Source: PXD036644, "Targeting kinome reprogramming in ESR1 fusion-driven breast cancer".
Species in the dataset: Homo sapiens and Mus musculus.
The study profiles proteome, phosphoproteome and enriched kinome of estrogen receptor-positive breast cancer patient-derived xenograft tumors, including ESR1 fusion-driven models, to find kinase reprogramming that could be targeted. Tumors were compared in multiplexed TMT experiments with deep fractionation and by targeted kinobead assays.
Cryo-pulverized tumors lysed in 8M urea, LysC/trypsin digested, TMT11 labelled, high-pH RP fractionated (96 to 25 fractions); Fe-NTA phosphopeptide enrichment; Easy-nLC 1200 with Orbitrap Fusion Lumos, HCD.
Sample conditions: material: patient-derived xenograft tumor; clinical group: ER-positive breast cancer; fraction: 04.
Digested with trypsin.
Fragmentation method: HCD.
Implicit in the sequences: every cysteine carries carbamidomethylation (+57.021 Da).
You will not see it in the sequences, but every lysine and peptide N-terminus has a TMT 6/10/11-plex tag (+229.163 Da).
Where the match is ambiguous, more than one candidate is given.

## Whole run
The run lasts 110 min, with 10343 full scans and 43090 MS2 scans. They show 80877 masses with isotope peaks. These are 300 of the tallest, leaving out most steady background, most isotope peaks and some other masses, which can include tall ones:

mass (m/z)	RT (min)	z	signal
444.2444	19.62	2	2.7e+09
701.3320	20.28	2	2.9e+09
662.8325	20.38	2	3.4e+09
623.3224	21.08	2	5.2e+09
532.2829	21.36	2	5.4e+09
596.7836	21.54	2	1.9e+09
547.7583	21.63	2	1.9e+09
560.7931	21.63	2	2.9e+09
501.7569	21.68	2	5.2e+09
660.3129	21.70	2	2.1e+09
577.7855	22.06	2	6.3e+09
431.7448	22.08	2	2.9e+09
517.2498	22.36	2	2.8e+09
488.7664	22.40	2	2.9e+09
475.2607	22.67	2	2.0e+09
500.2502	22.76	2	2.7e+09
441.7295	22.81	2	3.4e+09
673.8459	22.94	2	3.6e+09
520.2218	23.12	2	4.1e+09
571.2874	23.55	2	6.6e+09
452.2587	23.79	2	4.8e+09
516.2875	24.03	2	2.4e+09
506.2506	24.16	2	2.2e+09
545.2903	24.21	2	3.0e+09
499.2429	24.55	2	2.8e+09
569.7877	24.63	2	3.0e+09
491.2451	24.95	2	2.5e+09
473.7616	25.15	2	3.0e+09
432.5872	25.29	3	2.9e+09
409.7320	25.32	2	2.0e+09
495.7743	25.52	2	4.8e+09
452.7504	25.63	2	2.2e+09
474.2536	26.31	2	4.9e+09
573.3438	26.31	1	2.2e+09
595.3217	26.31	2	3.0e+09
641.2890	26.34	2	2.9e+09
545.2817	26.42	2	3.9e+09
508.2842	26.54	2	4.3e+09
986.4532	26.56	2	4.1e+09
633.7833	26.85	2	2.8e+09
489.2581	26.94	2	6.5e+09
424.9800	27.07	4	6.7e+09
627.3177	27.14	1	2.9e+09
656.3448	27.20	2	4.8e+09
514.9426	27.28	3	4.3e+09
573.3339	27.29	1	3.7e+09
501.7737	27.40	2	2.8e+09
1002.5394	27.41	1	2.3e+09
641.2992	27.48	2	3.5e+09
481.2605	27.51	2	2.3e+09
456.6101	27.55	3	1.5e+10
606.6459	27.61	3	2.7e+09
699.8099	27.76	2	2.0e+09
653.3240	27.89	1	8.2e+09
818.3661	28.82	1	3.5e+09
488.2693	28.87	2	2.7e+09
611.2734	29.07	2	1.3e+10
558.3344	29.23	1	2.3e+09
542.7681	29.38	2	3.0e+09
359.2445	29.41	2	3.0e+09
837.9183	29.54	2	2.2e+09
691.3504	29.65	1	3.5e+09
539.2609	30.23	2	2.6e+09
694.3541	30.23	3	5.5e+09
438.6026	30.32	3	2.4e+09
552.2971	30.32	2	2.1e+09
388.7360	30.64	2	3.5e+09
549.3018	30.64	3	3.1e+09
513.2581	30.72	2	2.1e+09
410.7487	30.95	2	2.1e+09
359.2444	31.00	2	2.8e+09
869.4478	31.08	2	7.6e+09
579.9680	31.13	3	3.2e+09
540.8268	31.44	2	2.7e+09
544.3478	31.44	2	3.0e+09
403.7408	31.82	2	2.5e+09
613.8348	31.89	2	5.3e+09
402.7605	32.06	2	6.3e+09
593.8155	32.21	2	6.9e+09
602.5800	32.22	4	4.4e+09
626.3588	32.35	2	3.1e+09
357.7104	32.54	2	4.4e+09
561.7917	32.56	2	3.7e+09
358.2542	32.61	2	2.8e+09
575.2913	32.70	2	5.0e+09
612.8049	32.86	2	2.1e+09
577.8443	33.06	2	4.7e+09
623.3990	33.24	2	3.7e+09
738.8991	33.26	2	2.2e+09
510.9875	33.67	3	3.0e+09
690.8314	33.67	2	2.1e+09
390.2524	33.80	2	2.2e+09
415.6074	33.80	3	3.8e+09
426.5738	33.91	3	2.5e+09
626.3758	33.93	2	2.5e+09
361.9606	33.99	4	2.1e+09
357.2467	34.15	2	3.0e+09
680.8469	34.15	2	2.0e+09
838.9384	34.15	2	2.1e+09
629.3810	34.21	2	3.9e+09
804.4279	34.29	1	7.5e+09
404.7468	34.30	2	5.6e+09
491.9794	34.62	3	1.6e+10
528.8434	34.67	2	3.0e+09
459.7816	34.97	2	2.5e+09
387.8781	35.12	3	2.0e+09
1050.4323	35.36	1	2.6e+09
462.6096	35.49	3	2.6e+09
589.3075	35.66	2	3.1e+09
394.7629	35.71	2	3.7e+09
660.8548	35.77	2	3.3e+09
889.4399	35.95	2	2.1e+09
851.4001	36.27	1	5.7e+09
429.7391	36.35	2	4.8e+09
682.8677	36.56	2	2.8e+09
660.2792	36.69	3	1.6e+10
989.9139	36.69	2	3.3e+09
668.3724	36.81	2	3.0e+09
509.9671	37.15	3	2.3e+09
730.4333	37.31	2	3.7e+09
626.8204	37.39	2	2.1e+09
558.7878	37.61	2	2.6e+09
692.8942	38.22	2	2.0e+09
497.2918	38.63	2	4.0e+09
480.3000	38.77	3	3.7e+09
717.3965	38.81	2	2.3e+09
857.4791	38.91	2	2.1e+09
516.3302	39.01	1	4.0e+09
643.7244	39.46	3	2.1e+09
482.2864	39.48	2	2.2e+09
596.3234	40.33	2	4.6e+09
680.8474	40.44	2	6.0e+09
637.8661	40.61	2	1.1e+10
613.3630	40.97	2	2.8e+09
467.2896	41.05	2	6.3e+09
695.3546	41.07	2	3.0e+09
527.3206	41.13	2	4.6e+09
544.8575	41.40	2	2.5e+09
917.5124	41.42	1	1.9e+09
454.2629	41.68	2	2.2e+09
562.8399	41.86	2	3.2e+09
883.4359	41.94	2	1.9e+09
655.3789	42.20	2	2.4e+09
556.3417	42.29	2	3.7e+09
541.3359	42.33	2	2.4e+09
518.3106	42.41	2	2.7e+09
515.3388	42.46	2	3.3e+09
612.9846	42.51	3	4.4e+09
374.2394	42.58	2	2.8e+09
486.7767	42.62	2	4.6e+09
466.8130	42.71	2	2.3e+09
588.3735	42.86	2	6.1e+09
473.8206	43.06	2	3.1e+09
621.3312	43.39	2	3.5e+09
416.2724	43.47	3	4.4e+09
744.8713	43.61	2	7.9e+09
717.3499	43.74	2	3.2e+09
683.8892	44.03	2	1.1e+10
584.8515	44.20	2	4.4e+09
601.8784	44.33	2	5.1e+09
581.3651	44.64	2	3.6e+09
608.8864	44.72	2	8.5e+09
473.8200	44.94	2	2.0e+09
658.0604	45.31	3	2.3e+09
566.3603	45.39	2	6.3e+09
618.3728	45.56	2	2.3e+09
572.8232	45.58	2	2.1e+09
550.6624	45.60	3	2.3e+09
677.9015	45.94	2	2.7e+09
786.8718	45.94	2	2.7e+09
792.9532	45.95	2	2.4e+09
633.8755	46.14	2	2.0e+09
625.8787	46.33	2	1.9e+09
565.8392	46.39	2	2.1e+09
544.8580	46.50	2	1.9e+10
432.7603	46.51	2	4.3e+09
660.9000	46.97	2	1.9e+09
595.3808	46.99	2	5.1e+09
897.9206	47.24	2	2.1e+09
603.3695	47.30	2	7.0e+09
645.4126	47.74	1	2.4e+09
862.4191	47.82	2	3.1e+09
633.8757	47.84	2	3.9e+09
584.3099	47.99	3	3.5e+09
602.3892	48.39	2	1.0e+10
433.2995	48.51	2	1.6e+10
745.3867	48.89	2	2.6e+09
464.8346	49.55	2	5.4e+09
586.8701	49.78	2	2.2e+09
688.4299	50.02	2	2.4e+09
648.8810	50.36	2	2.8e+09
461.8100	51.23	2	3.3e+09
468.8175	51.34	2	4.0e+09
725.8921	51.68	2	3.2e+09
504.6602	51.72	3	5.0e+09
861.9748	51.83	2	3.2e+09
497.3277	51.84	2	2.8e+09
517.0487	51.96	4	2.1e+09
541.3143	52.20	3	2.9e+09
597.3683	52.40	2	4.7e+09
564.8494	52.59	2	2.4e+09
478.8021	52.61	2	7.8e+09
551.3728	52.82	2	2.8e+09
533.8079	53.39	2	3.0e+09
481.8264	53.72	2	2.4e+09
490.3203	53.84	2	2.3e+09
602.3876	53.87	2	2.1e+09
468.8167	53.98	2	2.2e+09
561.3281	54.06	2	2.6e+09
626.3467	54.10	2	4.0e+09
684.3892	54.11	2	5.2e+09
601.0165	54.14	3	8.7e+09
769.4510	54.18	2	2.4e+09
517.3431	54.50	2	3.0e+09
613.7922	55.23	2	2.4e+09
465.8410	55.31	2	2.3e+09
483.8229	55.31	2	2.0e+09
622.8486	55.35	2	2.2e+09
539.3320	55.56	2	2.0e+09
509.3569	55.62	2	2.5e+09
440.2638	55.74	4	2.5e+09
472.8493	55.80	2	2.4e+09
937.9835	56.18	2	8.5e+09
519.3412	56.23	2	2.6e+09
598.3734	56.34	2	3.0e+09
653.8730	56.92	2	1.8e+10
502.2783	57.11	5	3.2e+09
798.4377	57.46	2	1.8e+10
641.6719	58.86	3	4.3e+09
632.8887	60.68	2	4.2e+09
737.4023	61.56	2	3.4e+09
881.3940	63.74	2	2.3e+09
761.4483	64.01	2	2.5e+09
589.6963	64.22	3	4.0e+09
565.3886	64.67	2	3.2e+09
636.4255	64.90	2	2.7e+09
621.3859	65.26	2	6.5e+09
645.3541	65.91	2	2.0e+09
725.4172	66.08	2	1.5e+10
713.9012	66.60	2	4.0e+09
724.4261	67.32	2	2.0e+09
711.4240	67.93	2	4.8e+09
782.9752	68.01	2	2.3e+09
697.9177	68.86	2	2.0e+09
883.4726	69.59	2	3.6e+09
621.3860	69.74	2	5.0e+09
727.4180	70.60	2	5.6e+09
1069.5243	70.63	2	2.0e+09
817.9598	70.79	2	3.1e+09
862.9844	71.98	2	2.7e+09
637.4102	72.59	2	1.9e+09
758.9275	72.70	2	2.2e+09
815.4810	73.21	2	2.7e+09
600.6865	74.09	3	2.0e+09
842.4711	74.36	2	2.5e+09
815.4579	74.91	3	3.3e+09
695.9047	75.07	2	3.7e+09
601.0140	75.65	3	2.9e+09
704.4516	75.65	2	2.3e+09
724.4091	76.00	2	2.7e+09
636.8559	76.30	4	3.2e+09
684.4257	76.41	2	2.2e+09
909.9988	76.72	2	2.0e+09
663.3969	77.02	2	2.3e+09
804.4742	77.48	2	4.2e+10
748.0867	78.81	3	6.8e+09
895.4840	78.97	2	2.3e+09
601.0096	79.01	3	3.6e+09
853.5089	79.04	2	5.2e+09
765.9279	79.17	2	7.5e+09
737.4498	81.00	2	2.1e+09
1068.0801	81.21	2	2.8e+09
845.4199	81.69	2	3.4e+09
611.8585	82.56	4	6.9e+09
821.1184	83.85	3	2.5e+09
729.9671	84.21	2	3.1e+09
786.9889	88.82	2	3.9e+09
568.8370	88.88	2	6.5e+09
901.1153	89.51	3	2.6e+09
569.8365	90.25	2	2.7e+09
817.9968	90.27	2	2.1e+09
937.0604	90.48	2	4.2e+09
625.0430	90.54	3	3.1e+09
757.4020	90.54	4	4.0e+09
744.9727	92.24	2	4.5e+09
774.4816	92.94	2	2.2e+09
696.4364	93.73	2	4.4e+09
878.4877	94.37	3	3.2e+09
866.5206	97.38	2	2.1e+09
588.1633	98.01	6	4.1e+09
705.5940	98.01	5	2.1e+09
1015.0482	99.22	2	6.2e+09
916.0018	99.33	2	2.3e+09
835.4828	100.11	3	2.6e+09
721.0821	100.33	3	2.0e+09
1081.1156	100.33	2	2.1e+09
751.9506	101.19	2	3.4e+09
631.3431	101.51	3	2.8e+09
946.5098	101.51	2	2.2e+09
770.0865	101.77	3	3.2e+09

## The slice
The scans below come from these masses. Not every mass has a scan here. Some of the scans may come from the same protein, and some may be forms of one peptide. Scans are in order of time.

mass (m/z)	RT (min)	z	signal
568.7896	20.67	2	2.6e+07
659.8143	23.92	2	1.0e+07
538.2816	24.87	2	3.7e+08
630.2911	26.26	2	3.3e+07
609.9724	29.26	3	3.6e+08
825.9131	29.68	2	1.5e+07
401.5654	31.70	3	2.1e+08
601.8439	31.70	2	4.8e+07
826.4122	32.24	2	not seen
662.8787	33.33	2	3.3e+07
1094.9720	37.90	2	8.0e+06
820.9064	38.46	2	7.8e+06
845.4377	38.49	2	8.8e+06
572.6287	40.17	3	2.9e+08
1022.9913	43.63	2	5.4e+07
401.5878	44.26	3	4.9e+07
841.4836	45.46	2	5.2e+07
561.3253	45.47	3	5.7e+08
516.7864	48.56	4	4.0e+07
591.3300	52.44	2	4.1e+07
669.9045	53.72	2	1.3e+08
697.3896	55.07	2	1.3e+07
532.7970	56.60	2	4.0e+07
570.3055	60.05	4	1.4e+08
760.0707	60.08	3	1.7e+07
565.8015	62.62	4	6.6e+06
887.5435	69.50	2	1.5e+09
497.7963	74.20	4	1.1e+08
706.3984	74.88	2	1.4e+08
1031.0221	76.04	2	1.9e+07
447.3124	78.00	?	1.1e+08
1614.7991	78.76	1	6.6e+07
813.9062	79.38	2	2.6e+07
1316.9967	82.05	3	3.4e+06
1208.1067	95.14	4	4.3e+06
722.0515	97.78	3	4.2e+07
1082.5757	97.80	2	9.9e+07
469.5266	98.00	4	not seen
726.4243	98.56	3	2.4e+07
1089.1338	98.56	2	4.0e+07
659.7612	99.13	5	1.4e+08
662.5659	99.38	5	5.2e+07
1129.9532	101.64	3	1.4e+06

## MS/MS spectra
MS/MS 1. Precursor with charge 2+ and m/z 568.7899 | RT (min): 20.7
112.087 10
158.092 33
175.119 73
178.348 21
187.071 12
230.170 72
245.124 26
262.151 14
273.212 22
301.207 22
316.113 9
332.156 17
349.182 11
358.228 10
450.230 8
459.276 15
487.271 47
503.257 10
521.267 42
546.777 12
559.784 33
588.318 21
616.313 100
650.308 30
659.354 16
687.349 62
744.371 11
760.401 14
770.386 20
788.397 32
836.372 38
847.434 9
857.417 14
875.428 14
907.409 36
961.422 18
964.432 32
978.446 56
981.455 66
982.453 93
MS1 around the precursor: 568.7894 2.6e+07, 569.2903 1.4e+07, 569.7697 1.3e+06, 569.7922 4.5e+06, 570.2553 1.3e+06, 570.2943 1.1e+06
Match: AGEEATSSR (confidence 0.99)
Source protein: Rho GTPase-activating protein 18 (ARHGAP18, Q8N392, Homo sapiens)
Peaks accounted for: R-NH3 immonium 112.087 | y1-NH3 158.092 | y1 175.119 | internal GE 187.071 | intact tag 230.170 | y2-NH3 245.124 | y2 262.151 | a1 273.212 | b1 301.207 | internal GEE 316.113 | y3-NH3 332.156 | y3 349.182 | b2 358.228 | y4 450.230 | a3 459.276 | b3 487.271 | y5-H2O 503.257 | y5 521.267 | precursor-H2O++ 559.784 | a4 588.318 | b4 616.313 | y6 650.308 | a5 659.354 | b5 687.349 | a6 760.401 | b6-H2O 770.386 | b6 788.397 | y8 836.372 | a7 847.434 | b7-H2O 857.417 | b7 875.428

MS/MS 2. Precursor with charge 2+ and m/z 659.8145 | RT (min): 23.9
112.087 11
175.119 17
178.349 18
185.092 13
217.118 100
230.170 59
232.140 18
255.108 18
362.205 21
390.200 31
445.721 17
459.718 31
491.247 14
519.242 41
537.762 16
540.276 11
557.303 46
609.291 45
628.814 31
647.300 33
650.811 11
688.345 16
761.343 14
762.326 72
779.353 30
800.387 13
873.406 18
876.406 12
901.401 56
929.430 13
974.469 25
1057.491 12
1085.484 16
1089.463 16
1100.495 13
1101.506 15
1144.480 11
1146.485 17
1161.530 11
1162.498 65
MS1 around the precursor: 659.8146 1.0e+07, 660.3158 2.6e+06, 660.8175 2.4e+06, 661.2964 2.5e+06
Match: unknown

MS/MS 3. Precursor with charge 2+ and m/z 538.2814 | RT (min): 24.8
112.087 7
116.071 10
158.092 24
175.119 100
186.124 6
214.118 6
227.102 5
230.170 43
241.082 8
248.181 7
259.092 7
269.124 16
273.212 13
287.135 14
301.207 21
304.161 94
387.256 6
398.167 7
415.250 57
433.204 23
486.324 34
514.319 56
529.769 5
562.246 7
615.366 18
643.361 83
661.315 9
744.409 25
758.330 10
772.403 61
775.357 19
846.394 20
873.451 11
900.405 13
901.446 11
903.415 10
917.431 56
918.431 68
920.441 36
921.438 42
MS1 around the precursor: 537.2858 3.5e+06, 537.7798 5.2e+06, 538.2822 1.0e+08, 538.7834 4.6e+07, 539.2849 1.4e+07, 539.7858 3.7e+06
Match: ANVEEER (confidence 0.99)
Source protein: Large ribosomal subunit protein mL38 (MRPL38, Q96DV4, Homo sapiens)
Peaks accounted for: R-NH3 immonium 112.087 | y1-NH3 158.092 | y1 175.119 | internal NV-CO 186.124 | internal NV 214.118 | intact tag 230.170 | internal EE-H2O 241.082 | internal EE 259.092 | a1 273.212 | y2-NH3 287.135 | b1 301.207 | y2 304.161 | a2 387.256 | b2 415.250 | y3 433.204 | a3 486.324 | b3 514.319 | precursor-NH3++ 529.769 | y4 562.246 | a4 615.366 | b4 643.361 | y5 661.315 | a5 744.409 | y6-NH3 758.330 | b5 772.403 | y6 775.357 | a6 873.451 | b6 901.446

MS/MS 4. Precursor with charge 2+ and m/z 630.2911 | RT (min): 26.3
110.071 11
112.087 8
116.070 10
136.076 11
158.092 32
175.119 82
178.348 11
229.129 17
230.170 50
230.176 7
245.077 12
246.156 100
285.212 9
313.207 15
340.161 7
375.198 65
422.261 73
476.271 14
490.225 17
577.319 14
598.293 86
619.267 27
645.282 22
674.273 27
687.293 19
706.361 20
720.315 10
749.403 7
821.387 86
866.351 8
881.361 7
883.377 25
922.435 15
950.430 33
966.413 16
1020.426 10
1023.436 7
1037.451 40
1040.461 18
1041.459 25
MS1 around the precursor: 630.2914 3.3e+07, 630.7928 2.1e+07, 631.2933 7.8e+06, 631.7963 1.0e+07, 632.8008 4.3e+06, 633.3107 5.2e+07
Match: M(+15.99)YTEDEAR (confidence 0.99)
Source protein: Acylphosphatase-2 (ACYP2, P14621, Homo sapiens)
Peaks accounted for: R-NH3 immonium 112.087 | Y immonium 136.076 | y1-NH3 158.092 | y1 175.119 | y2-NH3 229.129 | intact tag 230.170 | y2 246.156 | y3 375.198 | b2-CH4SO 476.271 | y4 490.225 | b3-CH4SO 577.319 | precursor-CH4SO++ 598.293 | y5 619.267 | b4-CH4SO 706.361 | y6 720.315 | b5-CH4SO 821.387 | y7-NH3 866.351 | y7 883.377 | b6-CH4SO 950.430

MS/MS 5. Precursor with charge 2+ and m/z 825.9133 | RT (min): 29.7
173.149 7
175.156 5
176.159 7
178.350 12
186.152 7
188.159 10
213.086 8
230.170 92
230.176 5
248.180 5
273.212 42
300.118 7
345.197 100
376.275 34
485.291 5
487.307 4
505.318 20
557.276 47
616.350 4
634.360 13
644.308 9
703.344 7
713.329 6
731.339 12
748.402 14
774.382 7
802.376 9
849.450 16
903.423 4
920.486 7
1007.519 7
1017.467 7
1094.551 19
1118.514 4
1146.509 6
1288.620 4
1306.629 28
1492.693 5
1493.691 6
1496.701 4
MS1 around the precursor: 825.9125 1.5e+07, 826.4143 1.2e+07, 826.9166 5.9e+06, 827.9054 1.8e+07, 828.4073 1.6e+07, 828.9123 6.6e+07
Match: DPDSSATNEEK (confidence 0.99)
Source protein: Angiogenic factor with G patch and FHA domains 1 (AGGF1, Q8N302, Homo sapiens)
Peaks accounted for: internal PD 213.086 | intact tag 230.170 | internal PDS 300.118 | b1 345.197 | y1 376.275 | y2-H2O 487.307 | y2 505.318 | b3 557.276 | y3-H2O 616.350 | y3 634.360 | b4 644.308 | a5 703.344 | b5-H2O 713.329 | b5 731.339 | y4 748.402 | a6 774.382 | b6 802.376 | y5 849.450 | b7 903.423 | y6 920.486 | y7 1007.519 | b8 1017.467 | y8 1094.551 | a9 1118.514 | b9 1146.509 | y10-H2O 1288.620 | y10 1306.629

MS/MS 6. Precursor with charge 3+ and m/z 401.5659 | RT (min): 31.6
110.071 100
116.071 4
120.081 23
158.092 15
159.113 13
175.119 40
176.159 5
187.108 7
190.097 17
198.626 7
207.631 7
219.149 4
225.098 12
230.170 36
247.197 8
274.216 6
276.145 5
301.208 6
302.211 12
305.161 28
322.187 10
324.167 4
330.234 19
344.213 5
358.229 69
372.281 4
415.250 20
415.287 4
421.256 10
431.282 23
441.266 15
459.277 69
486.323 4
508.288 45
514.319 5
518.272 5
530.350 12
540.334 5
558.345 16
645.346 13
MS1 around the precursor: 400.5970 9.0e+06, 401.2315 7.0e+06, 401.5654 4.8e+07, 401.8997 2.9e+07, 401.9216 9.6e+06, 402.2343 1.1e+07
Match: QTVHSVFR (confidence 0.99)
Source protein: ATP-binding cassette sub-family D member 3 (ABCD3, P28288, Homo sapiens)
Peaks accounted for: H immonium 110.071 | F immonium 120.081 | y1-NH3 158.092 | internal SV-CO 159.113 | y1 175.119 | internal SV 187.108 | internal HS 225.098 | intact tag 230.170 | y2-NH3 305.161 | y2 322.187 | internal VHS 324.167 | a1 330.234 | b1 358.229 | y3 421.256 | a2 431.282 | b2-H2O 441.266 | b2 459.277 | y4 508.288 | a3 530.350 | b3-H2O 540.334 | b3 558.345 | y5 645.346

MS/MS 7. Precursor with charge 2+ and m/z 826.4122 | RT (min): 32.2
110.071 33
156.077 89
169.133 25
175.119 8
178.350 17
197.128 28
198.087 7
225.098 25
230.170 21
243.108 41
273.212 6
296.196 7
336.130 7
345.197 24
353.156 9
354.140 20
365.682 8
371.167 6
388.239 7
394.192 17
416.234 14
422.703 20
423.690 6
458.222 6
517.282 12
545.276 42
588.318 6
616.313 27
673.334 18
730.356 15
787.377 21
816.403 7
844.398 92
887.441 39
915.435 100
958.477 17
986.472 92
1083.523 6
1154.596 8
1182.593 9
Match: DAEAGGGGAAPVVQSH (confidence 0.99)
Source protein: Centrosomal protein of 170 kDa protein B (CEP170B, Q9Y4F5, Homo sapiens)
Peaks accounted for: H immonium 110.071 | y1 156.077 | internal PV-CO 169.133 | internal PV 197.128 | y2-H2O 225.098 | intact tag 230.170 | y2 243.108 | internal PVV 296.196 | b1 345.197 | y3-H2O 353.156 | y3-NH3 354.140 | y3 371.167 | a2 388.239 | b2 416.234 | a3 517.282 | b3 545.276 | a4 588.318 | b4 616.313 | b5 673.334 | b6 730.356 | b7 787.377 | a8 816.403 | b8 844.398 | a9 887.441 | b9 915.435 | a10 958.477 | b10 986.472 | b11 1083.523 | a12 1154.596 | b12 1182.593

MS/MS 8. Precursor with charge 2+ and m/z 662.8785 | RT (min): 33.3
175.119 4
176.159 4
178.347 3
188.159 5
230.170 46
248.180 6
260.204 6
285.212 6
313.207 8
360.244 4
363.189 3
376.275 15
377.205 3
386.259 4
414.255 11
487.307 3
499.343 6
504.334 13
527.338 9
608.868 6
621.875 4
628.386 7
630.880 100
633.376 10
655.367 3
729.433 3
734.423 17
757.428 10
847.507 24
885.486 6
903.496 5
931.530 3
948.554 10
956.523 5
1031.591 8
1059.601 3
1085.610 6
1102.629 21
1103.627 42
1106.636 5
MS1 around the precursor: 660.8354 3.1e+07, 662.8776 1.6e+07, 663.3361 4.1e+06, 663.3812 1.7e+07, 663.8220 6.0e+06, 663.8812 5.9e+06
Match: M(+15.99)TITEQK (confidence 0.99)
Source protein: ATP-binding cassette sub-family D member 3 (ABCD3, P28288, Homo sapiens)
Peaks accounted for: intact tag 230.170 | y1 376.275 | b1 377.205 | b2-CH4SO 414.255 | y2-NH3 487.307 | y2 504.334 | b3-CH4SO 527.338 | b4-CH4SO 628.386 | precursor-CH4SO++ 630.880 | y3 633.376 | y4 734.423 | b5-CH4SO 757.428 | y5 847.507 | b6-CH4SO 885.486 | y6-NH3 931.530 | y6 948.554

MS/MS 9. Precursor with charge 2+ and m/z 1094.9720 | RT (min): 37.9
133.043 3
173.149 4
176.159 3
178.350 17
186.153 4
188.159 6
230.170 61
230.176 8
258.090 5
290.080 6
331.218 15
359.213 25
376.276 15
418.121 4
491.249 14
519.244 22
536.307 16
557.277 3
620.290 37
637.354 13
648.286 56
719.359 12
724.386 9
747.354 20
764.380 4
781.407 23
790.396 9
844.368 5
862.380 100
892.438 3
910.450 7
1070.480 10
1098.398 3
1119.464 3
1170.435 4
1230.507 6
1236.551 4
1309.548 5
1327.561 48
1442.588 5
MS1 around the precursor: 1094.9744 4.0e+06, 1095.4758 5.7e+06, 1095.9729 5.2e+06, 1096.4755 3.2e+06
Match: ECEVDPCCEGSTCK (confidence 0.99)
Source protein: Disintegrin and metalloproteinase domain-containing protein 9 (Adam9, Q61072, Mus musculus)
Peaks accounted for: C(cam) immonium 133.043 | intact tag 230.170 | internal PC 258.090 | internal CE 290.080 | a1 331.218 | b1 359.213 | y1 376.276 | internal PCC 418.121 | a2 491.249 | b2 519.244 | y2 536.307 | a3 620.290 | y3 637.354 | b3 648.286 | a4 719.359 | y4 724.386 | b4 747.354 | y5-NH3 764.380 | y5 781.407 | b5-H2O 844.368 | b5 862.380 | y6-H2O 892.438 | y6 910.450 | y7 1070.480 | b7 1119.464 | y8 1230.507 | y9-H2O 1309.548 | y9 1327.561 | y10 1442.588

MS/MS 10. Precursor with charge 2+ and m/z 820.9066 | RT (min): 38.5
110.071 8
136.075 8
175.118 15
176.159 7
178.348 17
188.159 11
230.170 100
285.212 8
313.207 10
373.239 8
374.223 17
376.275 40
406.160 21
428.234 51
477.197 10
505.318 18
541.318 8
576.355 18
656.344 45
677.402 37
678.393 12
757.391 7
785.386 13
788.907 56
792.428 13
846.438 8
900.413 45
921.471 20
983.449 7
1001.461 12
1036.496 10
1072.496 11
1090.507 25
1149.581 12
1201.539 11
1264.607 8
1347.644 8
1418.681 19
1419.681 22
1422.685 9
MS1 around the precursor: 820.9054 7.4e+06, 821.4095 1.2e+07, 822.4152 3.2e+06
Match: M(+15.99)DLDEDTAEK (confidence 0.50) or M(+15.99)DIDEDTAEK (confidence 0.50)
These differ only by I and L, which have the same mass.
Source protein: 3-keto-steroid reductase/17-beta-hydroxysteroid dehydrogenase 7 (HSD17B7, P56937, Homo sapiens)
Fragments explained for the first candidate: intact tag 230.170 | y1 376.275 | b2-CH4SO 428.234 | y2 505.318 | b3-CH4SO 541.318 | y3 576.355 | b4-CH4SO 656.344 | y4 677.402 | b5-CH4SO 785.386 | precursor-CH4SO++ 788.907 | y5 792.428 | b6-CH4SO 900.413 | y6 921.471 | b7-CH4SO 1001.461 | y7 1036.496 | b8-CH4SO 1072.496 | y8 1149.581 | b9-CH4SO 1201.539 | y9 1264.607

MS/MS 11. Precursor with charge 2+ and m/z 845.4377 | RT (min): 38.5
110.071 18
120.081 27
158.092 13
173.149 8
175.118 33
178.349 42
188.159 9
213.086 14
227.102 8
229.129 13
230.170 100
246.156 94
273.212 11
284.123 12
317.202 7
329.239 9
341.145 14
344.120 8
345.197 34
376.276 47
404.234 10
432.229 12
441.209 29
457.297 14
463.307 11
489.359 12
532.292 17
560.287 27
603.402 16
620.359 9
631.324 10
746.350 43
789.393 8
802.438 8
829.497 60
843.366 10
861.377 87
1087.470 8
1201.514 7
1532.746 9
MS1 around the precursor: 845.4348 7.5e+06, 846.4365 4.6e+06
Match: DSQADDPENIK (confidence 0.99)
Source protein: Eukaryotic translation initiation factor 4 gamma 3 (EIF4G3, O43432, Homo sapiens)
Peaks accounted for: internal DP 213.086 | internal PE 227.102 | intact tag 230.170 | a1 317.202 | internal PEN 341.145 | b1 345.197 | y1 376.276 | a2 404.234 | b2 432.229 | y2 489.359 | a3 532.292 | b3 560.287 | y3 603.402 | b4 631.324 | b5 746.350 | y5 829.497 | b6-H2O 843.366 | b6 861.377 | b8 1087.470 | b9 1201.514

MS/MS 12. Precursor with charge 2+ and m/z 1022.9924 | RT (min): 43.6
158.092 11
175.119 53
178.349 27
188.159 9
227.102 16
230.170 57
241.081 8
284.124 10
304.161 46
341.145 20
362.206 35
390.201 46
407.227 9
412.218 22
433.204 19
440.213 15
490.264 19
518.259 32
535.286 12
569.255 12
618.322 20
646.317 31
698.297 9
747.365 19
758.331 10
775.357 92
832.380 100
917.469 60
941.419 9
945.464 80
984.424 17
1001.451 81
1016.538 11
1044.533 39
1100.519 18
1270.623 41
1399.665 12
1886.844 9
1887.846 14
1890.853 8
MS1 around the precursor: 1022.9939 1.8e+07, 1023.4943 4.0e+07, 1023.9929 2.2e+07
Match: CQQEGLVPEGGVEEER (confidence 0.99)
Source protein: F-box only protein 2 (FBXO2, Q9UK22, Homo sapiens)
Peaks accounted for: y1-NH3 158.092 | y1 175.119 | internal PE 227.102 | intact tag 230.170 | internal PEG 284.124 | y2 304.161 | internal PEGG 341.145 | a1 362.206 | b1 390.201 | y3 433.204 | internal PEGGV 440.213 | a2 490.264 | b2 518.259 | internal PEGGVE 569.255 | a3 618.322 | b3 646.317 | a4 747.365 | b4-NH3 758.331 | b4 775.357 | b5 832.380 | a6 917.469 | b6 945.464 | y9-NH3 984.424 | y9 1001.451 | a7 1016.538 | b7 1044.533 | y10 1100.519 | b9 1270.623 | y13 1399.665

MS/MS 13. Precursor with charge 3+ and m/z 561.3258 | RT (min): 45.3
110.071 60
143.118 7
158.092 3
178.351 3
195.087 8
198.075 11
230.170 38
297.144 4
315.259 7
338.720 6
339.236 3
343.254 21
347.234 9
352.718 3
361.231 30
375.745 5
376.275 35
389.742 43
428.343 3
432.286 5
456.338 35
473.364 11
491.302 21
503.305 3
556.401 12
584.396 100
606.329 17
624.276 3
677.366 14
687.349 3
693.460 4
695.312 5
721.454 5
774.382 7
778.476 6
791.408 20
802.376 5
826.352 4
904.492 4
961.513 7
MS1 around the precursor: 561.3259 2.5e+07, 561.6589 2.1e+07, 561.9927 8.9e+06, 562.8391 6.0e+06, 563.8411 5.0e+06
Match: LLQHGINADDK (confidence 0.99)
Source protein: Importin-9 (IPO9, Q96P70, Homo sapiens)
Peaks accounted for: H immonium 110.071 | internal HG 195.087 | intact tag 230.170 | a1 315.259 | b1 343.254 | b4-NH3++ 352.718 | b4++ 361.231 | y1 376.275 | b5++ 389.742 | a2 428.343 | b2 456.338 | y2 491.302 | b7++ 503.305 | a3 556.401 | b3 584.396 | y3 606.329 | y4 677.366 | a4 693.460 | b4 721.454 | y5-NH3 774.382 | b5 778.476 | y5 791.408 | y6 904.492 | y7 961.513

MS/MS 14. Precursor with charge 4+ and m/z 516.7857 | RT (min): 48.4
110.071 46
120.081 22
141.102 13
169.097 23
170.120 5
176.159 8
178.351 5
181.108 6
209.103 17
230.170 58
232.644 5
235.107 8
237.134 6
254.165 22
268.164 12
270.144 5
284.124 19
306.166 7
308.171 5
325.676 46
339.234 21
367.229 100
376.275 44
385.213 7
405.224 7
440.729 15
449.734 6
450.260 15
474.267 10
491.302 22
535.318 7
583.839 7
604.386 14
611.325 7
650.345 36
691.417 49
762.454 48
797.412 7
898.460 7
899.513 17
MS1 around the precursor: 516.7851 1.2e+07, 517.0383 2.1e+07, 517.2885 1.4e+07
Match: HPADFTPAVHASLDK (confidence 0.99)
Source protein: Hemoglobin subunit alpha (Hba, P01942, Mus musculus) (or a close relative)
Peaks accounted for: H immonium 110.071 | F immonium 120.081 | internal PA-CO 141.102 | internal PA 169.097 | internal HA-CO 181.108 | internal HA 209.103 | intact tag 230.170 | b2++ 232.644 | internal VH 237.134 | b3++ 268.164 | internal TPA 270.144 | internal PAD 284.124 | internal AVH 308.171 | b4++ 325.676 | a1 339.234 | b1 367.229 | y1 376.275 | internal PAVH 405.224 | b6-H2O++ 440.729 | b6++ 449.734 | y6++ 450.260 | y2 491.302 | b3 535.318 | y9++ 583.839 | y3 604.386 | b4 650.345 | y4 691.417 | y5 762.454 | b5 797.412 | b6 898.460 | y6 899.513

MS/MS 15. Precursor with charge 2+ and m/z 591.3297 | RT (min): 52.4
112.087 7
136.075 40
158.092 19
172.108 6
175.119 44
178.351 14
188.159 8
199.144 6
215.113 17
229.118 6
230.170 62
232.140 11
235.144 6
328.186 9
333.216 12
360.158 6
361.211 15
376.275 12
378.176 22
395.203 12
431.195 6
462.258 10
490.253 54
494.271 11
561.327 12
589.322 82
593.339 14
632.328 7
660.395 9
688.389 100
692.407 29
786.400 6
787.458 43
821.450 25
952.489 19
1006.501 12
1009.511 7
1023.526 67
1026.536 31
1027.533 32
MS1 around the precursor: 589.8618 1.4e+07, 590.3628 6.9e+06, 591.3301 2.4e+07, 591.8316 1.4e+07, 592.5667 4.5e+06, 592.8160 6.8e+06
Match: MEVVVYGR (confidence 0.99)
Source protein: Interferon-activable protein 204 (Ifi204, P0DOV2, Mus musculus)
Peaks accounted for: R-NH3 immonium 112.087 | Y immonium 136.075 | y1-NH3 158.092 | y1 175.119 | internal VV 199.144 | y2-NH3 215.113 | internal EV 229.118 | intact tag 230.170 | y2 232.140 | internal EVV 328.186 | a1 333.216 | b1 361.211 | y3-NH3 378.176 | y3 395.203 | a2 462.258 | b2 490.253 | y4 494.271 | a3 561.327 | b3 589.322 | y5 593.339 | a4 660.395 | b4 688.389 | y6 692.407 | b5 787.458 | y7 821.450

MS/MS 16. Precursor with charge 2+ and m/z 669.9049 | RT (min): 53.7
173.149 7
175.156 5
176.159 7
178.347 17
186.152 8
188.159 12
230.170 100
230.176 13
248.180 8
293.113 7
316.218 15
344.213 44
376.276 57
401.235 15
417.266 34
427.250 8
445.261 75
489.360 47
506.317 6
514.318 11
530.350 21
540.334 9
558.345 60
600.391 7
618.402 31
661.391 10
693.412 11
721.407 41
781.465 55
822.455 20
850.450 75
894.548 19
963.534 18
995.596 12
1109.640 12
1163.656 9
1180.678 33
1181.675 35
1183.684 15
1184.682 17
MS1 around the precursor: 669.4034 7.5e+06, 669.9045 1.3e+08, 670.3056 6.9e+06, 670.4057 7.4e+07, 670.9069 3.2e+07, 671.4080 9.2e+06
Match: NTIYEIK (confidence 0.99)
Source protein: Interferon-activable protein 204 (Ifi204, P0DOV2, Mus musculus)
Peaks accounted for: intact tag 230.170 | internal YE 293.113 | a1 316.218 | b1 344.213 | y1 376.276 | a2 417.266 | b2-H2O 427.250 | b2 445.261 | y2 489.360 | a3 530.350 | b3-H2O 540.334 | b3 558.345 | y3-H2O 600.391 | y3 618.402 | precursor-NH3++ 661.391 | a4 693.412 | b4 721.407 | y4 781.465 | a5 822.455 | b5 850.450 | y5 894.548 | b6 963.534 | y6 995.596

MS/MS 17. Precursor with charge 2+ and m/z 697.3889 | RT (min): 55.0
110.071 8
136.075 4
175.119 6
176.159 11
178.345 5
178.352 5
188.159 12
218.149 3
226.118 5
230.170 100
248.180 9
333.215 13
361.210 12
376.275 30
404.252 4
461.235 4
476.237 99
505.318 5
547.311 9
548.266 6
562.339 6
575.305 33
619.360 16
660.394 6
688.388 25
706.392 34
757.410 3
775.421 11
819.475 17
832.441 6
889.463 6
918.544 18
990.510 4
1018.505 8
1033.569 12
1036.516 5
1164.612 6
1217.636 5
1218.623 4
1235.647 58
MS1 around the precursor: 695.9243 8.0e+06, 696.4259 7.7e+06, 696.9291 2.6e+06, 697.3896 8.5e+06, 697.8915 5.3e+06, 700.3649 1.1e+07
Match: MDVLSGGEK (confidence 0.99)
Source protein: ATP-binding cassette sub-family D member 3 (ABCD3, P28288, Homo sapiens)
Peaks accounted for: intact tag 230.170 | a1 333.215 | b1 361.210 | y1 376.275 | b2 476.237 | y2 505.318 | a3 547.311 | y3 562.339 | b3 575.305 | y4 619.360 | a4 660.394 | b4 688.388 | y5 706.392 | b5-H2O 757.410 | b5 775.421 | y6 819.475 | b6 832.441 | b7 889.463 | y7 918.544 | a8 990.510 | b8 1018.505 | y8 1033.569

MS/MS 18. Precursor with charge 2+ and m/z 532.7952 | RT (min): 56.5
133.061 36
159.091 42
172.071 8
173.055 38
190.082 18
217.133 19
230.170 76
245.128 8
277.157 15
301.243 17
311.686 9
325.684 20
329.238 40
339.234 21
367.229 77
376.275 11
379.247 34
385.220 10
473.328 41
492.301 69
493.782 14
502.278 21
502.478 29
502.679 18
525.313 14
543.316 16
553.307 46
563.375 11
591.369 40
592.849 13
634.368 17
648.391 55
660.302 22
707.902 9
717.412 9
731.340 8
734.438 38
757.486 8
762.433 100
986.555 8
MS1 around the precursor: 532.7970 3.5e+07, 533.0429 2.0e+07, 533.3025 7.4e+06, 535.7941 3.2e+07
Match: VYVGNLGN (confidence 0.90)
Source protein: Serine/arginine-rich splicing factor 3 (SRSF3, P84103, Homo sapiens)
Peaks accounted for: y1 133.061 | y2-H2O 172.071 | y2-NH3 173.055 | y2 190.082 | intact tag 230.170 | a1 301.243 | b1 329.238 | b2 492.301 | a3 563.375 | b3 591.369 | b4 648.391 | a5 734.438 | b5 762.433

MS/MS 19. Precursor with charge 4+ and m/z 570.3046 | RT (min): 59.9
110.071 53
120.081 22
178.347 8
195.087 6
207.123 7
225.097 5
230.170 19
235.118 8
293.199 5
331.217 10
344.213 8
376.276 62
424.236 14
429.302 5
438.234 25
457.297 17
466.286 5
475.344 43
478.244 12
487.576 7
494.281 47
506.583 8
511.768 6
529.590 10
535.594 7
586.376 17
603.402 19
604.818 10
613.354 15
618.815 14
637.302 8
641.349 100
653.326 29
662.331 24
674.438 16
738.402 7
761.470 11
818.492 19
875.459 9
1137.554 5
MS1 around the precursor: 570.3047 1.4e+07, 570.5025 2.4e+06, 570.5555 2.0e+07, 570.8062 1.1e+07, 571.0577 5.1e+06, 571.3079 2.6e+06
Match: TYFPHFDVSHGSAQVK (confidence 0.99)
Source protein: Hemoglobin subunit alpha (Hba, P01942, Mus musculus) (or a close relative)
Peaks accounted for: H immonium 110.071 | F immonium 120.081 | internal HG 195.087 | internal PH-CO 207.123 | internal SH 225.097 | intact tag 230.170 | internal PH 235.118 | b1 331.217 | y1 376.276 | b5++ 438.234 | a2 466.286 | y2 475.344 | b10+++ 487.576 | b2 494.281 | b11+++ 506.583 | b6++ 511.768 | b12+++ 535.594 | y3-NH3 586.376 | y3 603.402 | a3 613.354 | b8++ 618.815 | b3 641.349 | b9-H2O++ 653.326 | b9++ 662.331 | y4 674.438 | b4 738.402 | y5 761.470 | y6 818.492 | b5 875.459 | b7 1137.554

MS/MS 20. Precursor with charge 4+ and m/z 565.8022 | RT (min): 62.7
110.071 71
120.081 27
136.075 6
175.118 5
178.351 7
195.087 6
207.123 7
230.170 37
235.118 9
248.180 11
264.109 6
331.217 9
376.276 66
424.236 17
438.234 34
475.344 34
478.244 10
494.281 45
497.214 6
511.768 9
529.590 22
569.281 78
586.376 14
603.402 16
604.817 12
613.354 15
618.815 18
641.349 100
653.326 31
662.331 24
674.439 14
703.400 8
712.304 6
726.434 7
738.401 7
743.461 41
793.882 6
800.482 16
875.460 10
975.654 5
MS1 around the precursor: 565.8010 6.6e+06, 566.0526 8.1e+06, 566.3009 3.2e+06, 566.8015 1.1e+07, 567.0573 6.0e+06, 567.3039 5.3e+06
Compared with scan 19, this peptide measures about 18.01 Da lighter. Recurring here: that scan's b5++, b6++, b8++, b9++, y1, y2, y3 and y4. Moved by the same mass, divided by the ion's charge: that scan's b12+++ to 529.590, y5 to 743.461, y6 to 800.482.
Match: TYFPHFDVSHGS(-18.01)AQVK (confidence 0.90)
Source protein: Hemoglobin subunit alpha (Hba, P01942, Mus musculus) (or a close relative)
Peaks accounted for: H immonium 110.071 | F immonium 120.081 | Y immonium 136.075 | internal HG 195.087 | internal PH-CO 207.123 | intact tag 230.170 | internal PH 235.118 | internal HGS(-18.01) 264.109 | b1 331.217 | y1 376.276 | b5++ 438.234 | y2 475.344 | b2 494.281 | internal PHFD 497.214 | b6++ 511.768 | b12+++ 529.590 | b7++ 569.281 | y3-NH3 586.376 | y3 603.402 | a3 613.354 | b8++ 618.815 | b3 641.349 | b9-H2O++ 653.326 | b9++ 662.331 | y4 674.439 | y5-NH3 726.434 | b4 738.401 | y5 743.461 | b12++ 793.882 | y6 800.482 | b5 875.460

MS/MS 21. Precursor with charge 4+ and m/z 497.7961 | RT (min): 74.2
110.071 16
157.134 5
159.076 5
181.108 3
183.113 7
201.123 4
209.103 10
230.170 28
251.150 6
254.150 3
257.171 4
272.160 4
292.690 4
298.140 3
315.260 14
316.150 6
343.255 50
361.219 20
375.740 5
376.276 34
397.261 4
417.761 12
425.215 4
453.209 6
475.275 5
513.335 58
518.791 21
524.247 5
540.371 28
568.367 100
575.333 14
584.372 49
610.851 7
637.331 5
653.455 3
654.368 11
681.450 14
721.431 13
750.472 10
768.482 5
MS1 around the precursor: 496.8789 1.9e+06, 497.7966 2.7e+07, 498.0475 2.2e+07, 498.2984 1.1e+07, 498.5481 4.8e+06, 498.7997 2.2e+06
Match: LPGALSALSDLHAHK (confidence 0.99)
Source protein: Hemoglobin subunit alpha (Hba, P01942, Mus musculus) (or a close relative)
Peaks accounted for: H immonium 110.071 | internal SA 159.076 | internal HA-CO 181.108 | internal LS-H2O 183.113 | internal LS 201.123 | internal HA 209.103 | intact tag 230.170 | internal LH 251.150 | internal ALS-H2O 254.150 | y2++ 257.171 | internal ALS 272.160 | y3++ 292.690 | internal LSD-H2O 298.140 | a1 315.260 | internal LSD 316.150 | b1 343.255 | y4++ 361.219 | y1 376.276 | y5++ 417.761 | internal SDLH 453.209 | y6++ 475.275 | y2 513.335 | y7++ 518.791 | a4 540.371 | b4 568.367 | y8++ 575.333 | y3 584.372 | y9++ 610.851 | a5 653.455 | y10++ 654.368 | b5 681.450 | y4 721.431 | b6-H2O 750.472 | b6 768.482

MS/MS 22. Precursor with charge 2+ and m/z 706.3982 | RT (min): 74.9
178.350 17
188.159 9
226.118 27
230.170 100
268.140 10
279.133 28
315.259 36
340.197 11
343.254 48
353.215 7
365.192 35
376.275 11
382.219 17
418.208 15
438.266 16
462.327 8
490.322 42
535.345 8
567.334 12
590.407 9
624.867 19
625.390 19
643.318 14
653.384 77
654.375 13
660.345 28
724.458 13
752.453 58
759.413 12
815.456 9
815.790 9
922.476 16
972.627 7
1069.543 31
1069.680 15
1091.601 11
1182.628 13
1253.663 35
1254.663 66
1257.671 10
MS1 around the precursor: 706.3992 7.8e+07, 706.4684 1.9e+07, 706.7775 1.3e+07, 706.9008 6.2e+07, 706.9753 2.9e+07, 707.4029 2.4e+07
Match: LFYVPQRPY (confidence 0.99)
Source protein: ATP-binding cassette sub-family D member 3 (ABCD3, P28288, Homo sapiens)
Peaks accounted for: internal PQ 226.118 | intact tag 230.170 | y2 279.133 | a1 315.259 | b1 343.254 | internal PQR 382.219 | y3-NH3 418.208 | a2 462.327 | b2 490.322 | b7++ 567.334 | a3 625.390 | y5-NH3 643.318 | b3 653.384 | y5 660.345 | a4 724.458 | b4 752.453 | y6 759.413 | y7 922.476 | y8 1069.543

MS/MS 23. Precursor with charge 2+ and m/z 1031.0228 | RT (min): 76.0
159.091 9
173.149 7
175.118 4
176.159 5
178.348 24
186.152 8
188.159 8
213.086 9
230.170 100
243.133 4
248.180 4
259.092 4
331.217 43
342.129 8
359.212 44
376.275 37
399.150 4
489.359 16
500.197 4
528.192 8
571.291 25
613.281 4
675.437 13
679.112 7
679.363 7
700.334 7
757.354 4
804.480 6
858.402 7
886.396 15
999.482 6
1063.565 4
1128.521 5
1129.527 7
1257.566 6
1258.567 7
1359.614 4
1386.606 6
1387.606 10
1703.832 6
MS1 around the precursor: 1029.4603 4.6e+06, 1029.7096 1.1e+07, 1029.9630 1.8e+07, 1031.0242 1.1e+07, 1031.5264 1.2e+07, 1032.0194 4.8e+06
Match: EPDEGELEEEWLK (confidence 0.99)
Source protein: Rho GTPase-activating protein 18 (ARHGAP18, Q8N392, Homo sapiens)
Peaks accounted for: W immonium 159.091 | internal PD 213.086 | intact tag 230.170 | internal EL 243.133 | internal EE 259.092 | a1 331.217 | internal PDE 342.129 | b1 359.212 | y1 376.275 | internal PDEG 399.150 | y2 489.359 | internal PDEGE 528.192 | b3 571.291 | y3 675.437 | b4 700.334 | b5 757.354 | y4 804.480 | a6 858.402 | b6 886.396 | b7 999.482 | b8 1128.521 | b9 1257.566 | b9 isotope 1258.567 | b10 1386.606

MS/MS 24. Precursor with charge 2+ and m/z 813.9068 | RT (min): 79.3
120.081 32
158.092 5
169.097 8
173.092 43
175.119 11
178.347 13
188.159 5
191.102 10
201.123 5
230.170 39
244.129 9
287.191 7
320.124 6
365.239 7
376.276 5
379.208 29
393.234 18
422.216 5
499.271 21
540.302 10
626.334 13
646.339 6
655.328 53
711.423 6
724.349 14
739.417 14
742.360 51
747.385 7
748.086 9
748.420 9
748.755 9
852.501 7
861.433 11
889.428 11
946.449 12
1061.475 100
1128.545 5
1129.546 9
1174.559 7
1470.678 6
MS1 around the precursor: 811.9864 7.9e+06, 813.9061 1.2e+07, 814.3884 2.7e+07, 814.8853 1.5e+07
Match: GPDFTPAFADFGR (confidence 0.99)
Source protein: Eukaryotic translation initiation factor 4 gamma 3 (EIF4G3, O43432, Homo sapiens)
Peaks accounted for: F immonium 120.081 | y1-NH3 158.092 | y1 175.119 | intact tag 230.170 | b1 287.191 | y3 379.208 | b3 499.271 | b4 646.339 | b5 747.385 | y10 1128.545

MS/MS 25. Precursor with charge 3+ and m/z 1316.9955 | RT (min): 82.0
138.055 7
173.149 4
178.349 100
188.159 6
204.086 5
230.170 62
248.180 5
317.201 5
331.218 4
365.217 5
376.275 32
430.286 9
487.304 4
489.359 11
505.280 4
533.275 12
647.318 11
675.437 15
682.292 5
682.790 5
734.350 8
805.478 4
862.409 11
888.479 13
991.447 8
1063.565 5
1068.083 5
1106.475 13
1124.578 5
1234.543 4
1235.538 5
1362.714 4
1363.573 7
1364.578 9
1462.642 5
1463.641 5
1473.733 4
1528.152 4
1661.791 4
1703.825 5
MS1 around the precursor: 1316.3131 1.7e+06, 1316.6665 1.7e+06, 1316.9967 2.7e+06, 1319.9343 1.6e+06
Match: unidentified

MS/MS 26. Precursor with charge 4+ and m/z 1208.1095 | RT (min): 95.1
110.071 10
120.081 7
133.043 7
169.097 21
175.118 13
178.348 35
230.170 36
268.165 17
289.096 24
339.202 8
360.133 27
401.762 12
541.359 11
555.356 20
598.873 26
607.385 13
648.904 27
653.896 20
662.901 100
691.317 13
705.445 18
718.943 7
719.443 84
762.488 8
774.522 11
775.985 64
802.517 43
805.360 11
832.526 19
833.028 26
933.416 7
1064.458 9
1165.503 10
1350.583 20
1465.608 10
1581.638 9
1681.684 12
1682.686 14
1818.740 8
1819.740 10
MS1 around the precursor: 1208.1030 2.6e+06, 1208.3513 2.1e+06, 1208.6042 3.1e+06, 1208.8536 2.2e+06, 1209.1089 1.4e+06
Match: NTKPPLSQLLICQAFPAVAQCTLHTDDNATMQNGGECLR with an M+1 precursor (confidence 0.85)
Source protein: Importin-9 (IPO9, Q96P70, Homo sapiens)
Peaks accounted for: H immonium 110.071 | F immonium 120.081 | C(cam) immonium 133.043 | internal PA 169.097 | y1 175.118 | intact tag 230.170 | internal PAV 268.165 | internal CQ 289.096 | internal PAVA 339.202 | internal CQA 360.133 | b3++ 401.762 | b6++ 555.356 | b7++ 598.873 | b8-H2O++ 653.896 | b8++ 662.901 | y6 691.317 | b9++ 719.443 | a3 774.522 | b10++ 775.985 | b3 802.517 | y7 805.360 | b11++ 832.526 | b11++ isotope 833.028 | y8 933.416 | y9 1064.458 | y10 1165.503 | y12 1350.583 | y13 1465.608 | y15 1681.684 | y15 isotope 1682.686 | y16 1818.740 | y16 isotope 1819.740

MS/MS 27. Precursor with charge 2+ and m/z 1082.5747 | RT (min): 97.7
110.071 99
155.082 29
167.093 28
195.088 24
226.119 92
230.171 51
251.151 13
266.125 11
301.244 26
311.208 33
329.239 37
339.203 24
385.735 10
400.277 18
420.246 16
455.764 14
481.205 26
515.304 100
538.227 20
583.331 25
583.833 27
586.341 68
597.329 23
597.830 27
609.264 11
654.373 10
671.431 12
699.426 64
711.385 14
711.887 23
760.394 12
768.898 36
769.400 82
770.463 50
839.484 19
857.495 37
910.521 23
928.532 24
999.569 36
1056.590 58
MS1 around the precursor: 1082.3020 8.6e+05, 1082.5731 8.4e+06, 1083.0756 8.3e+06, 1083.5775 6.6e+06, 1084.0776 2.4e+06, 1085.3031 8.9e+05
Match: VADALASAAGHLDDLPGALSA (confidence 0.99)
Source protein: Hemoglobin subunit alpha (Hba, P01942, Mus musculus) (or a close relative)
Peaks accounted for: H immonium 110.071 | internal PG 155.082 | internal GH-CO 167.093 | internal GH 195.088 | internal PGA 226.119 | intact tag 230.171 | internal HL 251.151 | internal AGH 266.125 | a1 301.244 | b1 329.239 | internal LPGA 339.203 | b2 400.277 | internal HLDD 481.205 | b3 515.304 | b4 586.341 | b11++ 597.329 | b11++ isotope 597.830 | a5 671.431 | b5 699.426 | b13++ 711.385 | b13++ isotope 711.887 | b14++ 768.898 | b6 770.463 | b7-H2O 839.484 | b7 857.495 | b8-H2O 910.521 | b8 928.532 | b9 999.569 | b10 1056.590

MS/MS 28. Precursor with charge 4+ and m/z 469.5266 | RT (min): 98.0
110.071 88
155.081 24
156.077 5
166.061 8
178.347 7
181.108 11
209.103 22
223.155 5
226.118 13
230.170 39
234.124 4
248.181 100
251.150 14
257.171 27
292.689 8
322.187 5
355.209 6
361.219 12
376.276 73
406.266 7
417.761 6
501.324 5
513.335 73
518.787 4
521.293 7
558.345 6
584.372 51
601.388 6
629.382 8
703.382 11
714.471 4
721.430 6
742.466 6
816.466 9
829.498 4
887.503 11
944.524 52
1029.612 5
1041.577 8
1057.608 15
Compared with scan 21, this peptide measures about 113.08 Da lighter. The peaks in common include that scan's y2, y2++, y3, y3++, y4, y4++, y5++ and y7++.
Match: PGALSALSDLHAHK (confidence 0.90)
Source protein: Hemoglobin subunit alpha (Hba, P01942, Mus musculus) (or a close relative)
Peaks accounted for: H immonium 110.071 | internal HA-CO 181.108 | internal HA 209.103 | internal LH-CO 223.155 | intact tag 230.170 | internal LH 251.150 | y2++ 257.171 | y3++ 292.689 | internal LHA 322.187 | y4++ 361.219 | y1 376.276 | y5++ 417.761 | y2 513.335 | y7++ 518.787 | y3 584.372 | y4 721.430 | b9 1041.577

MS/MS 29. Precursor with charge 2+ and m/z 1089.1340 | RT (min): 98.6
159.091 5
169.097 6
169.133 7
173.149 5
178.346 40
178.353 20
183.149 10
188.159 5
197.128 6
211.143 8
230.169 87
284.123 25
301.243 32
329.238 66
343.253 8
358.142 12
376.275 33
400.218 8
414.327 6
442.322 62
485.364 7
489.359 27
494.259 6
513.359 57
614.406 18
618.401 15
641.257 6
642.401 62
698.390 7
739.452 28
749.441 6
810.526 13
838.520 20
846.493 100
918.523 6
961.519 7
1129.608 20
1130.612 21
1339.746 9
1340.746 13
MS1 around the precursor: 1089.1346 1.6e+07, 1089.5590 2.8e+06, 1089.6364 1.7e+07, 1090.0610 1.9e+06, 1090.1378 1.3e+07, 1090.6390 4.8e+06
Match: VLAEPVPLPADPMELK (confidence 0.99)
Source protein: Surfeit locus protein 1 (SURF1, Q15526, Homo sapiens)
Peaks accounted for: internal PA 169.097 | internal PV-CO 169.133 | internal PL-CO 183.149 | internal PV 197.128 | internal PL 211.143 | intact tag 230.169 | internal PAD 284.123 | a1 301.243 | b1 329.238 | internal PME 358.142 | y1 376.275 | a2 414.327 | b2 442.322 | a3 485.364 | y2 489.359 | internal PLPAD 494.259 | b3 513.359 | a4 614.406 | y3 618.401 | internal PADPME 641.257 | b4 642.401 | b5 739.452 | y4 749.441 | a6 810.526 | b6 838.520 | y5 846.493 | y6 961.519 | y8 1129.608 | y8 isotope 1130.612 | y10 1339.746 | y10 isotope 1340.746

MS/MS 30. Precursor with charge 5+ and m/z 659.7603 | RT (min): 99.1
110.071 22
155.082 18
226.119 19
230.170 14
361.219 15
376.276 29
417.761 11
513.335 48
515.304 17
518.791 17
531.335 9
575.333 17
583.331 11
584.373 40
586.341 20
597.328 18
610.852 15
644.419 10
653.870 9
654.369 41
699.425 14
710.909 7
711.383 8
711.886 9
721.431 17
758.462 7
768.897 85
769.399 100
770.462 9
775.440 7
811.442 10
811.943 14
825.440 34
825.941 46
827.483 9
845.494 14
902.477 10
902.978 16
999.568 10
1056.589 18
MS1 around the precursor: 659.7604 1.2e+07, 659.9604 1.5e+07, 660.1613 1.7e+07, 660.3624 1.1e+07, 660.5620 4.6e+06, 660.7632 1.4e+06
Against scan 27, this peptide measures about 1130.63 Da heavier. Recurring here: that scan's b4, b5, b6, b9, b10, b11++, b13++ and b14++.
Match: VADALASAAGHLDDLPGALSALSDLHAHK (confidence 0.99)
Source protein: Hemoglobin subunit alpha (Hba, P01942, Mus musculus) (or a close relative)
Peaks accounted for: H immonium 110.071 | internal PG 155.082 | internal PGA 226.119 | intact tag 230.170 | y4++ 361.219 | y1 376.276 | y5++ 417.761 | y2 513.335 | b3 515.304 | y7++ 518.791 | y8++ 575.333 | y3 584.373 | b4 586.341 | b11++ 597.328 | y9++ 610.852 | b12++ 653.870 | y10++ 654.369 | b5 699.425 | y11++ 710.909 | b13++ 711.383 | b13++ isotope 711.886 | y4 721.431 | b14++ 768.897 | b14++ isotope 769.399 | b6 770.462 | b15++ 825.440 | b15++ isotope 825.941 | b17++ 902.477 | b17++ isotope 902.978 | b9 999.568 | b10 1056.589

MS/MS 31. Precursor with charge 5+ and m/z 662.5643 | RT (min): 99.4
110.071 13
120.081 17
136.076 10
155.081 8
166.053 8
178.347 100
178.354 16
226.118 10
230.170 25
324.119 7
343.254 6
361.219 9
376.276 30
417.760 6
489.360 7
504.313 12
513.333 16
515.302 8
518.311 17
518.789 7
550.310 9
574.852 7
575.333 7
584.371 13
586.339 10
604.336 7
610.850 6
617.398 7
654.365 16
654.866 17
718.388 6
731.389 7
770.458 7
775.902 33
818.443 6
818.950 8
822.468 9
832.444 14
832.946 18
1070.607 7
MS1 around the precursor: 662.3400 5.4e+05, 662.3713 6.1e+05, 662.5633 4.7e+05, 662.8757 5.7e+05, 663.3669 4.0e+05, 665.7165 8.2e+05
Compared with scan 21, the neutral mass is about 1320.63 Da heavier. Shared peaks include scan 21's y2, y3, y4++, y5++, y7++, y8++, y9++ and y10++.
Match: IADALASAAGHLDDLPGALSALSDLHAHK (confidence 0.99)
Source protein: a variant or close relative of Hemoglobin subunit alpha (Hba, P01942, Mus musculus)
Peaks accounted for: H immonium 110.071 | internal PGA 226.118 | intact tag 230.170 | b1 343.254 | y4++ 361.219 | y1 376.276 | y5++ 417.760 | y2 513.333 | y7++ 518.789 | y8++ 575.333 | y3 584.371 | b11++ 604.336 | y9++ 610.850 | y10++ 654.365 | y10++ isotope 654.866 | b13++ 718.388 | b14++ 775.902 | b15++ 832.444 | b15++ isotope 832.946 | b10 1070.607

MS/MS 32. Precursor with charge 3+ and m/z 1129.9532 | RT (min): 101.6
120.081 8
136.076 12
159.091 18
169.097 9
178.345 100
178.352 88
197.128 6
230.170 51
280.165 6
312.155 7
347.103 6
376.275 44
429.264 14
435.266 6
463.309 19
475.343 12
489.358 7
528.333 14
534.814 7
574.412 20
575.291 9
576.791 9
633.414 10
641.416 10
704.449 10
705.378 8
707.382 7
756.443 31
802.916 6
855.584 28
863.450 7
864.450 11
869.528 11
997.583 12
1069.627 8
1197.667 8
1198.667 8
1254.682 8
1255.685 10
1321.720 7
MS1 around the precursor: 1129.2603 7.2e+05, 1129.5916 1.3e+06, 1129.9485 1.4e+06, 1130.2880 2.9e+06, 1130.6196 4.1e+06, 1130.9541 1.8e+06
Match: AQVIDLQAEGYWEELLDTTQPAIVVK (confidence 0.90)
Source protein: F-box only protein 2 (FBXO2, Q9UK22, Homo sapiens)
Peaks accounted for: Y immonium 136.076 | W immonium 159.091 | intact tag 230.170 | y1 376.275 | b2 429.264 | y2 475.343 | b3 528.333 | y3 574.412 | b4 641.416 | b5 756.443 | y6 855.584 | b6 869.528 | b7 997.583 | b9 1197.667 | b9 isotope 1198.667 | b10 1254.682 | b10 isotope 1255.685

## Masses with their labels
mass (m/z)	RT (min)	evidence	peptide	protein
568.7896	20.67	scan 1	AGEEATSSR	ARHGAP18
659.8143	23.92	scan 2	unlabelled	-
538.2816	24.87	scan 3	ANVEEER	MRPL38
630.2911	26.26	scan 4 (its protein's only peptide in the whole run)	M(+15.99)YTEDEAR	ACYP2 (rests on one peptide)
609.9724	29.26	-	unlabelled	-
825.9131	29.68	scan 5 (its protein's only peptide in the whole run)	DPDSSATNEEK	AGGF1 (rests on one peptide)
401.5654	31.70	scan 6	QTVHSVFR	ABCD3
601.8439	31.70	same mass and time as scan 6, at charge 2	QTVHSVFR	ABCD3
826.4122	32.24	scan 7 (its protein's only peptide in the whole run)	DAEAGGGGAAPVVQSH	CEP170B (rests on one peptide)
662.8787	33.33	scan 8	M(+15.99)TITEQK	ABCD3
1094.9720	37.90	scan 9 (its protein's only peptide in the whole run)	ECEVDPCCEGSTCK	Adam9 (rests on one peptide)
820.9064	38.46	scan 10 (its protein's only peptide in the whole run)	M(+15.99)DLDEDTAEK (I or L uncertain)	HSD17B7 (rests on one peptide)
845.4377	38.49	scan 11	DSQADDPENIK	EIF4G3
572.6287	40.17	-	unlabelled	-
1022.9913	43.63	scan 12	CQQEGLVPEGGVEEER	FBXO2
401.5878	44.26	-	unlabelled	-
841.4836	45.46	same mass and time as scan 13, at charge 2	LLQHGINADDK	IPO9
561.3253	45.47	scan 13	LLQHGINADDK	IPO9
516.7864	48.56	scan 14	HPADFTPAVHASLDK	Hba (or a close relative)
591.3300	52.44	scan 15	MEVVVYGR	Ifi204
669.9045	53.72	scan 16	NTIYEIK	Ifi204
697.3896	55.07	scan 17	MDVLSGGEK	ABCD3
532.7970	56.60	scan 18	VYVGNLGN	SRSF3
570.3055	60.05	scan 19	TYFPHFDVSHGSAQVK	Hba (or a close relative)
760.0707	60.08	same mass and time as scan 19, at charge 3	TYFPHFDVSHGSAQVK	Hba (or a close relative)
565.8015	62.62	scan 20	TYFPHFDVSHGS(-18.01)AQVK	Hba (or a close relative)
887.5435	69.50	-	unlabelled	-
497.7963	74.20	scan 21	LPGALSALSDLHAHK	Hba (or a close relative)
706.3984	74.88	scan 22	LFYVPQRPY	ABCD3
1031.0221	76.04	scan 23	EPDEGELEEEWLK	ARHGAP18
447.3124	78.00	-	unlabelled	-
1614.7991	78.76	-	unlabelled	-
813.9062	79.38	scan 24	GPDFTPAFADFGR	EIF4G3
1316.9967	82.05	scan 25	unlabelled	-
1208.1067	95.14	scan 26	NTKPPLSQLLICQAFPAVAQCTLHTDDNATMQNGGECLR with an M+1 precursor	IPO9
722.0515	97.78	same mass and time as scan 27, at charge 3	VADALASAAGHLDDLPGALSA	Hba (or a close relative)
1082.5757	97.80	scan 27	VADALASAAGHLDDLPGALSA	Hba (or a close relative)
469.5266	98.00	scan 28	PGALSALSDLHAHK	Hba (or a close relative)
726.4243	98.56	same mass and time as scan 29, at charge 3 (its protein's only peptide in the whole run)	VLAEPVPLPADPMELK	SURF1 (rests on one peptide)
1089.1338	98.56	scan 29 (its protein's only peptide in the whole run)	VLAEPVPLPADPMELK	SURF1 (rests on one peptide)
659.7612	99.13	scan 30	VADALASAAGHLDDLPGALSALSDLHAHK	Hba (or a close relative)
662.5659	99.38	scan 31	IADALASAAGHLDDLPGALSALSDLHAHK	a variant or close relative of Hba
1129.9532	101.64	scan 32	AQVIDLQAEGYWEELLDTTQPAIVVK	FBXO2

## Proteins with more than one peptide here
- Scans 1 and 23: 2 peptides of Rho GTPase-activating protein 18 (ARHGAP18, Q8N392, Homo sapiens). These scans cover residues 31-39 and 103-115 of its 663 residues.
- Scans 6, 8, 17 and 22: 4 peptides of ATP-binding cassette sub-family D member 3 (ABCD3, P28288, Homo sapiens). These scans cover residues 254-260, 290-297, 505-513 and 568-576 of its 659 residues.
- Scans 11 and 24: 2 peptides of Eukaryotic translation initiation factor 4 gamma 3 (EIF4G3, O43432, Homo sapiens). These scans cover residues 674-686 and 740-750 of its 1585 residues.
- Scans 12 and 32: 2 peptides of F-box only protein 2 (FBXO2, Q9UK22, Homo sapiens). These scans cover residues 92-107 and 179-204 of its 296 residues.
- Scans 13 and 26: 2 peptides of Importin-9 (IPO9, Q96P70, Homo sapiens). These scans cover residues 680-718 and 866-876 of its 1041 residues.
- Scans 14, 19, 20, 21, 27, 28, 30 and 31: 7 peptides of Hemoglobin subunit alpha (Hba, P01942, Mus musculus) or of its close relatives.
- Scans 15 and 16: 2 peptides of Interferon-activable protein 204 (Ifi204, P0DOV2, Mus musculus). These scans cover residues 355-361 and 569-576 of its 619 residues.